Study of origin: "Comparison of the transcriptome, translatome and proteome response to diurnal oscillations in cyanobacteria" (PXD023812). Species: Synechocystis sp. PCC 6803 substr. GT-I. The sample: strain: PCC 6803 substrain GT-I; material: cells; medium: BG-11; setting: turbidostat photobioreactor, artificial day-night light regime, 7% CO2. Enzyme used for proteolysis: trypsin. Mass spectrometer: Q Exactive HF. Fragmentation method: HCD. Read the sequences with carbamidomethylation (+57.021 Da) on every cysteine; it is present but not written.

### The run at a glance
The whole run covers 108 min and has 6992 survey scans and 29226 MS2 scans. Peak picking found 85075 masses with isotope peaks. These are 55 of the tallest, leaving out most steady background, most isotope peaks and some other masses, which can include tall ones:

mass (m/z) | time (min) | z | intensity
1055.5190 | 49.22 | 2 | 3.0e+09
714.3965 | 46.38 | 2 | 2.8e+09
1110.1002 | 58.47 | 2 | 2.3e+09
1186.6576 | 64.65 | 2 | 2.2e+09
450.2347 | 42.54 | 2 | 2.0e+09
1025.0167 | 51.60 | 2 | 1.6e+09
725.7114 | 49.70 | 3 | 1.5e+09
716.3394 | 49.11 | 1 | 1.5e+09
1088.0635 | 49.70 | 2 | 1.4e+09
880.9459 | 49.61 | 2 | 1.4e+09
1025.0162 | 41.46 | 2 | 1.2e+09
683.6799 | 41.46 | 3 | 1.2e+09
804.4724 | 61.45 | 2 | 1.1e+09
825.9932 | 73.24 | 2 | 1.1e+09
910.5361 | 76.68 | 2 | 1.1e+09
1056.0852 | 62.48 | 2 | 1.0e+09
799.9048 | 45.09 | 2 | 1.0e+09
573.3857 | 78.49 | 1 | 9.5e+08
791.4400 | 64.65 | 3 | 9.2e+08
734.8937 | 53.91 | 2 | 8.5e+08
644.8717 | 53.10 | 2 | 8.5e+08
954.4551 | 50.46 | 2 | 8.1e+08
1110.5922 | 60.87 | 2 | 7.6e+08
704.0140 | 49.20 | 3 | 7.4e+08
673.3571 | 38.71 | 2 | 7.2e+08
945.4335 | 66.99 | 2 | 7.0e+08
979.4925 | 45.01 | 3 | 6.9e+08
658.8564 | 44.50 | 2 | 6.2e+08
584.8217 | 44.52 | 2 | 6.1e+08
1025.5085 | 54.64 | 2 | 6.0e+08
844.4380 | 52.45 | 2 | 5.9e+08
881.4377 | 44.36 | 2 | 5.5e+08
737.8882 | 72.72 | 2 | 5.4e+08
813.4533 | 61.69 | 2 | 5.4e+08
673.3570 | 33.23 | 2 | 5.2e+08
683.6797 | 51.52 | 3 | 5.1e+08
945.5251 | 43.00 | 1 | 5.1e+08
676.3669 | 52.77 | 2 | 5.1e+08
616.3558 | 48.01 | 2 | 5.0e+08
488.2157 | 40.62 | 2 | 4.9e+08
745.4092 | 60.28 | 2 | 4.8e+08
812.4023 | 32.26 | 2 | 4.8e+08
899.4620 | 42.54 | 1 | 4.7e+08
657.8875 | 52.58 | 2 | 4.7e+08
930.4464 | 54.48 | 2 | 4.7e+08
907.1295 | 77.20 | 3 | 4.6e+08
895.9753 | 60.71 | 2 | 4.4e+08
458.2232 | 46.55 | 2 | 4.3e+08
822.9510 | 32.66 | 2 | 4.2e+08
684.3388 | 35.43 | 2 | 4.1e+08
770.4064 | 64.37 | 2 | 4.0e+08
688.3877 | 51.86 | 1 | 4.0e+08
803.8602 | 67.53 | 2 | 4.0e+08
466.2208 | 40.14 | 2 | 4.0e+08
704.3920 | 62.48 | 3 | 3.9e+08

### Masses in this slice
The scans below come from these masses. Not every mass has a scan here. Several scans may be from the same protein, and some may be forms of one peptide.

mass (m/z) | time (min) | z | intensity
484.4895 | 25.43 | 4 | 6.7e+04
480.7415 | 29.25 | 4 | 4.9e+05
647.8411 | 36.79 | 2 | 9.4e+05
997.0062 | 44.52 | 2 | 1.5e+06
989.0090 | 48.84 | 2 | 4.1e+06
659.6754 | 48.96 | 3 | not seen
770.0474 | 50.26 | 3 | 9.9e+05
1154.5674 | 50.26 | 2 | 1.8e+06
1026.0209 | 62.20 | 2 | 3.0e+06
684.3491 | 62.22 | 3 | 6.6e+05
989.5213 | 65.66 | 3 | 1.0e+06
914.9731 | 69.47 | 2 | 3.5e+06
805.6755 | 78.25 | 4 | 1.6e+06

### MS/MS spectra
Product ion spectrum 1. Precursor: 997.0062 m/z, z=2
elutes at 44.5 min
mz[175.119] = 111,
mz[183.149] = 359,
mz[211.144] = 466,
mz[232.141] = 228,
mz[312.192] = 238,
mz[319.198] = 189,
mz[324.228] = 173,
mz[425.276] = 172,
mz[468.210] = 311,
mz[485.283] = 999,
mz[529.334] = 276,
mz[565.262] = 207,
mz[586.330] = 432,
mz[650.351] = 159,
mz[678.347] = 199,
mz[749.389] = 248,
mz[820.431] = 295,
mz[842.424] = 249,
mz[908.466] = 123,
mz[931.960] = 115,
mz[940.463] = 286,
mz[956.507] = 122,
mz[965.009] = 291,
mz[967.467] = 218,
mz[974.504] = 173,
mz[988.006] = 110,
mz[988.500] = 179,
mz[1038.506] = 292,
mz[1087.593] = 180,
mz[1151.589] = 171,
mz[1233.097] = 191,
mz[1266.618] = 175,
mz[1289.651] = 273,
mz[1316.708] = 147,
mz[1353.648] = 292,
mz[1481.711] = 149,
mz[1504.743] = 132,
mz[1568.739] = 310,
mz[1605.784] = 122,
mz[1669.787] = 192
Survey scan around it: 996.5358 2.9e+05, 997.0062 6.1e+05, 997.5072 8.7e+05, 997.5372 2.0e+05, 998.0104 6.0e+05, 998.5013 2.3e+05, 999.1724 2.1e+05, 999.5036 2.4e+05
Matches:
* IPLTSQSDLAM[+15.9949]AYTPGVGR (prob. 0.99)
Labelled peaks:
m/z 175.119: y1
m/z 183.149: a2
m/z 211.144: b2
m/z 232.141: y2
m/z 312.192: PLT internal
m/z 324.228: b3
m/z 425.276: b4
m/z 485.283: y5
m/z 586.330: y6
m/z 749.389: y7
m/z 820.431: y8
m/z 842.424: b8
m/z 908.466: y18-CH4SO++
m/z 931.960: y18-NH3++
m/z 940.463: y18++
m/z 965.009: parent-CH4SO++
m/z 967.467: y9
m/z 974.504: y10-CH4SO
m/z 988.006: parent-H2O++
m/z 988.500: parent-NH3++
m/z 1038.506: y10
m/z 1087.593: y11-CH4SO
m/z 1151.589: y11
m/z 1266.618: y12
m/z 1289.651: y13-CH4SO
m/z 1353.648: y13
m/z 1481.711: y14
m/z 1504.743: y15-CH4SO
m/z 1568.739: y15
m/z 1605.784: b15
m/z 1669.787: y16

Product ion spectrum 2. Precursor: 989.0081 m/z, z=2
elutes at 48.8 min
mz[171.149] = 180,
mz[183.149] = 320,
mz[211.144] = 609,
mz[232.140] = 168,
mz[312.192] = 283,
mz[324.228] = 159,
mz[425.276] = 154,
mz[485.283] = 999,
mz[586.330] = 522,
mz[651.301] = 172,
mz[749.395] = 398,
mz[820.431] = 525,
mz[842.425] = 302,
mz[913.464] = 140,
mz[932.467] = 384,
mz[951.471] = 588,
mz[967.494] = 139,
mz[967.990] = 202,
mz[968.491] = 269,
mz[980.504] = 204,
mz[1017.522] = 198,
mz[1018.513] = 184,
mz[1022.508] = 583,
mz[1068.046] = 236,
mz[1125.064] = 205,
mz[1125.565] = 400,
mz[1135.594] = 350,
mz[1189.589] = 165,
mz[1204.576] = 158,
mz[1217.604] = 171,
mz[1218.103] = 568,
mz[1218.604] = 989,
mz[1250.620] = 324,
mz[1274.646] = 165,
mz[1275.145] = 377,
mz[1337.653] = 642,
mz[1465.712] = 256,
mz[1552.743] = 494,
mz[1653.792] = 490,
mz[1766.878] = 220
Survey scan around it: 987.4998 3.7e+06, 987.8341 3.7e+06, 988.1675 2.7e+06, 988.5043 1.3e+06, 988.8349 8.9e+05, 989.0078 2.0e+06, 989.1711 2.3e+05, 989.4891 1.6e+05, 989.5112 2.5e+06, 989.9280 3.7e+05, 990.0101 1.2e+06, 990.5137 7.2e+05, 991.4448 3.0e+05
Compared with scan 1, the neutral mass is about 16.00 Da lighter. Recurring here: that scan's b3, b4, b8, y2, y5, y6, y7 and y8. Moved by the same mass: scan 1's y9 to 951.471, y10 to 1022.508, y11 to 1135.594, y12 to 1250.620, y13 to 1337.653.
Matches:
* IPLTSQSDLAMAYTPGVGR (prob. 0.99)
Labelled peaks:
m/z 183.149: a2
m/z 211.144: b2
m/z 232.140: y2
m/z 312.192: PLT internal
m/z 324.228: b3
m/z 425.276: b4
m/z 485.283: y5
m/z 586.330: y6
m/z 749.395: y7
m/z 820.431: y8
m/z 842.425: b8
m/z 932.467: y18++
m/z 951.471: y9
m/z 980.504: parent-NH3++
m/z 1022.508: y10
m/z 1135.594: y11
m/z 1250.620: y12
m/z 1337.653: y13
m/z 1465.712: y14
m/z 1552.743: y15
m/z 1653.792: y16
m/z 1766.878: y17

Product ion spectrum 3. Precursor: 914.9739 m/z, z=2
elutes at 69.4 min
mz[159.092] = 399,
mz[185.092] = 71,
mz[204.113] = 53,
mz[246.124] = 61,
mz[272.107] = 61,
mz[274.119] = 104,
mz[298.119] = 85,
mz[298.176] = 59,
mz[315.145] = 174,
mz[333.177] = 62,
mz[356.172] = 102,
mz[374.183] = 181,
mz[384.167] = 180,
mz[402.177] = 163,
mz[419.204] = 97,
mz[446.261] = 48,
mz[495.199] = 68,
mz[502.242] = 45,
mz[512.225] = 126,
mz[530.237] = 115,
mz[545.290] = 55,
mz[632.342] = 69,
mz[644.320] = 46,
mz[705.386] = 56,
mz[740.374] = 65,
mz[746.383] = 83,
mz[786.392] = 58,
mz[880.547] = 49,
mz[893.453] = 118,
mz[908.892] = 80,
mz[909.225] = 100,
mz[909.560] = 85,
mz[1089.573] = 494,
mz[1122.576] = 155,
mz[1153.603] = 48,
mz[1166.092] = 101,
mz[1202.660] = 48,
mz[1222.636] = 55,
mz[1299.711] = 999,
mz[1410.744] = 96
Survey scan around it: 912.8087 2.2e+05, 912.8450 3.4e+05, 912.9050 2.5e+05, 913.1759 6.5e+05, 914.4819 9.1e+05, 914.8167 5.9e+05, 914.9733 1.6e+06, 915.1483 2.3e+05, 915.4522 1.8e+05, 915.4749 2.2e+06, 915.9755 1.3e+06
Matches:
* AGSWQPLPVFNWLADK (prob. 0.95)
Labelled peaks:
m/z 159.092: immonium W
m/z 246.124: SW-CO internal
m/z 274.119: SW internal
m/z 315.145: WQ internal
m/z 333.177: y3
m/z 374.183: a4
m/z 384.167: b4-H2O
m/z 402.177: b4
m/z 446.261: y4
m/z 502.242: a5
m/z 512.225: b5-H2O
m/z 530.237: b5
m/z 545.290: y9++
m/z 632.342: y5
m/z 644.320: PVFNW internal
m/z 705.386: y12-H2O++
m/z 740.374: b7
m/z 746.383: y6
m/z 893.453: y7
m/z 1089.573: y9
m/z 1202.660: y10
m/z 1299.711: y11
m/z 1410.744: y12-NH3

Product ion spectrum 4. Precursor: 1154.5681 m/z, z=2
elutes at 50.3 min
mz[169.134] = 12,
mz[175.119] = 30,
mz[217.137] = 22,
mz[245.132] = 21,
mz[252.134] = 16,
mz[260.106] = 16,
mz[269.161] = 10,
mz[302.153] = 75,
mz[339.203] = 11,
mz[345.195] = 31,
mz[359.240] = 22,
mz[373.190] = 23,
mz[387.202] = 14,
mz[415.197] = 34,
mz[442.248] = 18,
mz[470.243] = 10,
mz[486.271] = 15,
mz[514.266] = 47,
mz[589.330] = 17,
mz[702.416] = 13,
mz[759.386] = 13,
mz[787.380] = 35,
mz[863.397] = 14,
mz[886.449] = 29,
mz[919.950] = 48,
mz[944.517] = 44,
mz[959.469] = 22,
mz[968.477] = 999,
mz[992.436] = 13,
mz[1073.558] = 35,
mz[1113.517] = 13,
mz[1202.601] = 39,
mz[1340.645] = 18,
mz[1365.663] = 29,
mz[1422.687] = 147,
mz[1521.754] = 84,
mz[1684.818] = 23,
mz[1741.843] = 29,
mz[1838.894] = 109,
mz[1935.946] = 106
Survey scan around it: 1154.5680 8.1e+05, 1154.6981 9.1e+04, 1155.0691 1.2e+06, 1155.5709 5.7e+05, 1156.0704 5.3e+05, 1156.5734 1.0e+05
Matches:
* LMGAPPGYVGYEEGGQLTEAIR (prob. 0.99)
Labelled peaks:
m/z 175.119: y1
m/z 217.137: a2
m/z 245.132: b2
m/z 252.134: PPG internal
m/z 260.106: MGA internal
m/z 302.153: b3
m/z 345.195: a4
m/z 359.240: y3
m/z 373.190: b4
m/z 415.197: PPGY internal
m/z 442.248: a5
m/z 470.243: b5
m/z 514.266: PPGYV internal
m/z 589.330: y5
m/z 702.416: y6
m/z 759.386: a8
m/z 787.380: b8
m/z 886.449: b9
m/z 919.950: y17++
m/z 944.517: y9
m/z 959.469: y18-H2O++
m/z 968.477: y18++
m/z 1073.558: y10
m/z 1202.601: y11
m/z 1365.663: y12
m/z 1422.687: y13
m/z 1521.754: y14
m/z 1684.818: y15
m/z 1741.843: y16
m/z 1838.894: y17
m/z 1935.946: y18

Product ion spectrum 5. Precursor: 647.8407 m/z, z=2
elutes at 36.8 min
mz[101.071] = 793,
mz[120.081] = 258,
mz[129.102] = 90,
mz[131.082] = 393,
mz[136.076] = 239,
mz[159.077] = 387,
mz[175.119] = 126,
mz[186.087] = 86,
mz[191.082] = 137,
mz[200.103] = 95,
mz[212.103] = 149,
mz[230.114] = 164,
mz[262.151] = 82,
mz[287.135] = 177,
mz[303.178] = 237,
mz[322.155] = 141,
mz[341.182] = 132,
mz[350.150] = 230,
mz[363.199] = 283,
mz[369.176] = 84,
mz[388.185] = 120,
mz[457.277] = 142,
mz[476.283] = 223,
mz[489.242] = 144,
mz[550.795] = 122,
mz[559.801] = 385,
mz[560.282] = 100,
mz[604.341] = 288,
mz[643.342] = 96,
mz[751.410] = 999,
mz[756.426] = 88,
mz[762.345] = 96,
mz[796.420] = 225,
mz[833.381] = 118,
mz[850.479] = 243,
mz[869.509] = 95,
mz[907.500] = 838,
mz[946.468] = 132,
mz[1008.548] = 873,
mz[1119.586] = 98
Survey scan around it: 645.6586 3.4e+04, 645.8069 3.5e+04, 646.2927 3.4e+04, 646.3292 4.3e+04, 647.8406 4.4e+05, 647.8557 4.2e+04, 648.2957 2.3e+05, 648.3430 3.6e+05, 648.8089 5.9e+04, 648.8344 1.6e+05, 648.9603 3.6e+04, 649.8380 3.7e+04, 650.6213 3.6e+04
Matches:
* SAQTGVFQITSR (prob. 0.99)
Labelled peaks:
m/z 101.071: immonium Q
m/z 120.081: immonium F
m/z 131.082: a2
m/z 159.077: b2
m/z 175.119: y1
m/z 200.103: AQ internal
m/z 212.103: QT-H2O internal
m/z 230.114: QT internal
m/z 262.151: y2
m/z 287.135: b3
m/z 363.199: y3
m/z 388.185: b4
m/z 476.283: y4
m/z 559.801: y10-H2O++
m/z 604.341: y5
m/z 751.410: y6
m/z 850.479: y7
m/z 907.500: y8
m/z 1008.548: y9
m/z 1119.586: y10-NH3
Likely also present: NNPVLIGEPGVGK/2 at m/z 647.36, with y5 457.277, y7 643.342, y8 756.426, y9 869.509

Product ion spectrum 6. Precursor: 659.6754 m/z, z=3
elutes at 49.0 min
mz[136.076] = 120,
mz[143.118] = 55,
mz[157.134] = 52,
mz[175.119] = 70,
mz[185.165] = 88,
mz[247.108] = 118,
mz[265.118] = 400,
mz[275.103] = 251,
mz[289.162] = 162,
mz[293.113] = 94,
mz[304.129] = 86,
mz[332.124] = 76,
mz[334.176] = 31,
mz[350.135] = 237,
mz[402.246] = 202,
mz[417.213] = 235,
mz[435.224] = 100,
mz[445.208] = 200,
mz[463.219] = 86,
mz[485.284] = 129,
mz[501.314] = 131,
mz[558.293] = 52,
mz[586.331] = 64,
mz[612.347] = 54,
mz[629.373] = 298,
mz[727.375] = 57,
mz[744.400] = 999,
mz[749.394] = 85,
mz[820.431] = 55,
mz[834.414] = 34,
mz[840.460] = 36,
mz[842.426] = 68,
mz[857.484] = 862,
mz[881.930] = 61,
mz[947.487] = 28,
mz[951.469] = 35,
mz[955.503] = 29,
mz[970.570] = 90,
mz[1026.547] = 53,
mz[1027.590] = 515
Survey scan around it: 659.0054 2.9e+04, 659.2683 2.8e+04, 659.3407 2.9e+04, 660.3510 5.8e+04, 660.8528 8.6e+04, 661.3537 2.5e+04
Same neutral mass as scan 2, in a different charge state and at about the same time. Recurring here: scan 2's b8, y5, y6, y7, y8 and y9.
Matches:
* IPLTSQSDLAMAYTPGVGR (prob. 0.90)
Labelled peaks:
m/z 136.076: immonium Y
m/z 175.119: y1
m/z 485.284: y5
m/z 586.331: y6
m/z 749.394: y7
m/z 820.431: y8
m/z 842.426: b8
m/z 951.469: y9
m/z 955.503: b9
m/z 1026.547: b10

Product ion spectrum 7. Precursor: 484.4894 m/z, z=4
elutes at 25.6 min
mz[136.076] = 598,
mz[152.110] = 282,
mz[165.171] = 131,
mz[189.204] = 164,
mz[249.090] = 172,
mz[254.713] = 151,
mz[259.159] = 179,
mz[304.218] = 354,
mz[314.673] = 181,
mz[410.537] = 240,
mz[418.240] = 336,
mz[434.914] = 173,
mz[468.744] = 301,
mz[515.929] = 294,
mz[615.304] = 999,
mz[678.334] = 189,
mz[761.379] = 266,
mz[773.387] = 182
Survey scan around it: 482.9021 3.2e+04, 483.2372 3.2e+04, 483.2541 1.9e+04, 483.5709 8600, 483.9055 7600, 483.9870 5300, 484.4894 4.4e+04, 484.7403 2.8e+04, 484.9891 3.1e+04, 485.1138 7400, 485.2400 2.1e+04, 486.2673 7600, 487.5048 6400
Matches:
* M[+15.9949]EITSKPEELDEVDRK (prob. 0.90)
Labelled peaks:
m/z 152.110: y2++
m/z 249.090: a2
m/z 259.159: y4++
m/z 314.673: y5-H2O++
m/z 410.537: y10+++
m/z 418.240: y3
m/z 515.929: y13+++
m/z 615.304: y10++
m/z 761.379: y6
m/z 773.387: y13++

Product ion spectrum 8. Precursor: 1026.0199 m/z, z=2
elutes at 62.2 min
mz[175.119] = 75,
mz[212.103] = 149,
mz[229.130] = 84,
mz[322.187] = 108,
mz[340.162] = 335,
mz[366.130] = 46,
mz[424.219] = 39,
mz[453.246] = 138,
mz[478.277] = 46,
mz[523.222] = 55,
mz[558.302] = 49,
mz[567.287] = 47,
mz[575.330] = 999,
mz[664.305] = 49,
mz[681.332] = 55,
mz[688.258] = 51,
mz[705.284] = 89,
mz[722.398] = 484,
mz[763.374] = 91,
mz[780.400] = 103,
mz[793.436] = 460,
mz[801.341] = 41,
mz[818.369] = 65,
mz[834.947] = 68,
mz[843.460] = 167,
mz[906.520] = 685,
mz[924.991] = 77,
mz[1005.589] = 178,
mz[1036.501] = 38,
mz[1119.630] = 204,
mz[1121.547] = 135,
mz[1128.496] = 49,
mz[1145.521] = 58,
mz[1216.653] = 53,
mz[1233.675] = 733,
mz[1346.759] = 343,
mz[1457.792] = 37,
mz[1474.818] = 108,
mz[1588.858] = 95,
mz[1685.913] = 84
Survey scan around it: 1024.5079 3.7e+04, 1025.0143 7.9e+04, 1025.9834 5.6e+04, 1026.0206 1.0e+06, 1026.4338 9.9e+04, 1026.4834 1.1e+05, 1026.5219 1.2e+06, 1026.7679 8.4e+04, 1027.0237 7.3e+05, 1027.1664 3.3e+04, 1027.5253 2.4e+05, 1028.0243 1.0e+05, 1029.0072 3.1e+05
Matches:
* SDYPNQINNVLAFPGVFR (prob. 0.99)
Labelled peaks:
m/z 175.119: y1
m/z 212.103: PN internal
m/z 322.187: y2
m/z 340.162: PNQ internal
m/z 366.130: b3
m/z 453.246: PNQI internal
m/z 478.277: y4
m/z 558.302: y5-NH3
m/z 567.287: PNQIN internal
m/z 575.330: y5
m/z 681.332: PNQINN internal
m/z 688.258: b6-NH3
m/z 705.284: b6
m/z 722.398: y6
m/z 793.436: y7
m/z 801.341: b7-NH3
m/z 818.369: b7
m/z 834.947: y15-NH3++
m/z 843.460: y15++
m/z 906.520: y8
m/z 924.991: y16++
m/z 1005.589: y9
m/z 1119.630: y10
m/z 1128.496: b10-NH3
m/z 1145.521: b10
m/z 1216.653: y11-NH3
m/z 1233.675: y11
m/z 1346.759: y12
m/z 1457.792: y13-NH3
m/z 1474.818: y13
m/z 1588.858: y14
m/z 1685.913: y15

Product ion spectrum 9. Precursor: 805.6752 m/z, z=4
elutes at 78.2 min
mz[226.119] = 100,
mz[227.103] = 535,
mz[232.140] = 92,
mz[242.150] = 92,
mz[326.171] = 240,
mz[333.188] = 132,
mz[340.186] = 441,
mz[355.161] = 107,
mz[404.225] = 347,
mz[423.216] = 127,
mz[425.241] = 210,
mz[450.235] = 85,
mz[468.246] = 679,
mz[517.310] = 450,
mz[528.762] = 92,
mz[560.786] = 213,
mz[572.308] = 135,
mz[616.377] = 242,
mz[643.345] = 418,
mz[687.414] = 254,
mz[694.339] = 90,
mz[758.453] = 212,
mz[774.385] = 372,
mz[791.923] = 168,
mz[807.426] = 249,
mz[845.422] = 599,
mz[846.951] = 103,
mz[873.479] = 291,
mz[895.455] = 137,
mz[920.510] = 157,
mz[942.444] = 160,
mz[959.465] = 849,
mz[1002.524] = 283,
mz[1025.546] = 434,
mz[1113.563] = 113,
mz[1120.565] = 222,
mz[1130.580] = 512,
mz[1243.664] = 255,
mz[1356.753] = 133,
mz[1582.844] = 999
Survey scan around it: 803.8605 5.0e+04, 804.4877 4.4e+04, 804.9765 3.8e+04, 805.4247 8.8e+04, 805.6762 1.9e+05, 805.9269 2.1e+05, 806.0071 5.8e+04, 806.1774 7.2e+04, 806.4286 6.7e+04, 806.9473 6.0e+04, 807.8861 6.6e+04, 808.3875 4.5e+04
Matches:
* DPIVFAMANPIPEIQPELIQEDAAVIATGR with an M+1 precursor (prob. 0.99)
Labelled peaks:
m/z 226.119: QP internal
m/z 227.103: PE internal
m/z 232.140: y2
m/z 242.150: IQ internal
m/z 326.171: b3
m/z 333.188: y3
m/z 340.186: IPE internal
m/z 355.161: QPE internal
m/z 404.225: y4
m/z 425.241: b4
m/z 468.246: PEIQ internal
m/z 517.310: y5
m/z 572.308: b5
m/z 616.377: y6
m/z 643.345: b6
m/z 687.414: y7
m/z 694.339: PEIQPE internal
m/z 758.453: y8
m/z 774.385: b7
m/z 791.923: y15++
m/z 845.422: b8
m/z 846.951: y16-H2O++
m/z 873.479: y9
m/z 942.444: b9-NH3
m/z 959.465: b9
m/z 1002.524: y10
m/z 1025.546: y19++
m/z 1113.563: y11-NH3
m/z 1130.580: y11
m/z 1243.664: y12
m/z 1356.753: y13
m/z 1582.844: y15

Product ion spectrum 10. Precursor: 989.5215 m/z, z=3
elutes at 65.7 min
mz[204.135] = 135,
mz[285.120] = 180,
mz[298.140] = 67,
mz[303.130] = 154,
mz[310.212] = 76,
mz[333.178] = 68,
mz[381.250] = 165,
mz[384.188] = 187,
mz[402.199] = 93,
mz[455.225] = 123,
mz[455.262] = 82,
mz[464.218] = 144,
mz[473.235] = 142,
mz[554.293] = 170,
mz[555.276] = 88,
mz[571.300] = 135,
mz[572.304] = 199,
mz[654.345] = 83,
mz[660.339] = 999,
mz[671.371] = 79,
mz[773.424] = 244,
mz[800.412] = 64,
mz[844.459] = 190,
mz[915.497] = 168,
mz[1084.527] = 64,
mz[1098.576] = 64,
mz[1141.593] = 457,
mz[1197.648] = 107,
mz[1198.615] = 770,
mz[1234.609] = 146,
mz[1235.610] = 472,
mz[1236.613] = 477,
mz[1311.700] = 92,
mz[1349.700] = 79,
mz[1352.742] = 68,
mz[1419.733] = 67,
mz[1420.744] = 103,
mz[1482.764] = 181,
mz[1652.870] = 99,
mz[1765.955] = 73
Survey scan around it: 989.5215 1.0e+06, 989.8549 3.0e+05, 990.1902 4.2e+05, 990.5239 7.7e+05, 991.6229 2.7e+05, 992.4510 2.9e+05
Matches:
* SNTVAVVTDGSAVLGLGNLGPEAALPVMEGK (prob. 0.99)
Labelled peaks:
m/z 204.135: y2
m/z 285.120: b3-H2O
m/z 298.140: PEA internal
m/z 303.130: b3
m/z 310.212: LPV internal
m/z 333.178: y3
m/z 381.250: ALPV internal
m/z 384.188: b4-H2O
m/z 402.199: b4
m/z 455.225: b5-H2O
m/z 464.218: y4
m/z 473.235: b5
m/z 554.293: b6-H2O
m/z 555.276: b6-NH3
m/z 571.300: y11++
m/z 572.304: b6
m/z 654.345: b7-NH3
m/z 660.339: y6
m/z 671.371: b7
m/z 773.424: y7
m/z 844.459: y8
m/z 915.497: y9
m/z 1084.527: b12-H2O
m/z 1141.593: y11
m/z 1198.615: y12
m/z 1311.700: y13
m/z 1482.764: y15
m/z 1652.870: y17
m/z 1765.955: y18

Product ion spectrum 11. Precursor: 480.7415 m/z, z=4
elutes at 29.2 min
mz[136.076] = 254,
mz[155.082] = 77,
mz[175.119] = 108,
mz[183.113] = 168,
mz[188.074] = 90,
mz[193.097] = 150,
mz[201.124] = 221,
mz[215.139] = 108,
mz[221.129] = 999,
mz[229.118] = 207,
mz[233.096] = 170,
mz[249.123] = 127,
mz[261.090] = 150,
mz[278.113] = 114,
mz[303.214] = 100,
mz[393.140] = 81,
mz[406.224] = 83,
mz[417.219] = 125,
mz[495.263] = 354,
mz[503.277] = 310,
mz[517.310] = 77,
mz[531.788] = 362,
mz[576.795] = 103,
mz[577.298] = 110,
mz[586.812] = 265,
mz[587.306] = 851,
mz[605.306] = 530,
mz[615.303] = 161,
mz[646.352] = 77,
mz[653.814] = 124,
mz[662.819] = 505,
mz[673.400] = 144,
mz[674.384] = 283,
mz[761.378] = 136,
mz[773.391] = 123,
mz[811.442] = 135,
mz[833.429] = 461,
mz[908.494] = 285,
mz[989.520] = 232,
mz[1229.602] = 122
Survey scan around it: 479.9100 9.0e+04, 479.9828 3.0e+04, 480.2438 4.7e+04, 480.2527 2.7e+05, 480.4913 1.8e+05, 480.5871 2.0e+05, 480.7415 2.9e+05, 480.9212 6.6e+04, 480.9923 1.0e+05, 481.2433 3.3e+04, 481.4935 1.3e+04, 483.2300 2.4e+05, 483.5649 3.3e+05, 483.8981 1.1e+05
Matches:
* MEITSKPEELDEVDRK with an M+1 precursor (prob. 0.90)
Labelled peaks:
m/z 233.096: a2
m/z 261.090: b2
m/z 303.214: y2
m/z 517.310: y4
m/z 615.303: y10++
m/z 646.352: y5
m/z 761.378: y6
m/z 773.391: y13++
m/z 1229.602: y10

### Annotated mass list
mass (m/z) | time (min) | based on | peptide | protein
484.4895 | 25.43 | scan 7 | M[+15.9949]EITSKPEELDEVDRK | clpB2
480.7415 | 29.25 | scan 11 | MEITSKPEELDEVDRK with an M+1 precursor | clpB2
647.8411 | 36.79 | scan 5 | SAQTGVFQITSR | Slr1258 protein (P73798)
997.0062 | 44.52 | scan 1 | IPLTSQSDLAM[+15.9949]AYTPGVGR | Malic enzyme (P72661)
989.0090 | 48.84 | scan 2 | IPLTSQSDLAMAYTPGVGR | Malic enzyme (P72661)
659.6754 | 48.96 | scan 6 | IPLTSQSDLAMAYTPGVGR | Malic enzyme (P72661)
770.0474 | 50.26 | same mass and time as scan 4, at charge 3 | LMGAPPGYVGYEEGGQLTEAIR | clpB2
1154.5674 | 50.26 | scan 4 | LMGAPPGYVGYEEGGQLTEAIR | clpB2
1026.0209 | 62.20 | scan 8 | SDYPNQINNVLAFPGVFR | Malic enzyme (P72661)
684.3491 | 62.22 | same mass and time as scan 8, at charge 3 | SDYPNQINNVLAFPGVFR | Malic enzyme (P72661)
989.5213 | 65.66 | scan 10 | SNTVAVVTDGSAVLGLGNLGPEAALPVMEGK | Malic enzyme (P72661)
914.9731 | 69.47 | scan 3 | AGSWQPLPVFNWLADK | purM
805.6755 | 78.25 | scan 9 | DPIVFAMANPIPEIQPELIQEDAAVIATGR with an M+1 precursor | Malic enzyme (P72661)

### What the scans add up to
- Scans 1, 2, 6, 8, 9 and 10: 4 peptides of Malic enzyme (me, P72661). These scans cover residues 103-121, 140-170 and 351-398 of its 463 residues.
- Scans 4, 7 and 11: 2 peptides of Chaperone protein ClpB 2 (clpB2, P74361). These scans cover residues 405-420 and 652-673 of its 872 residues.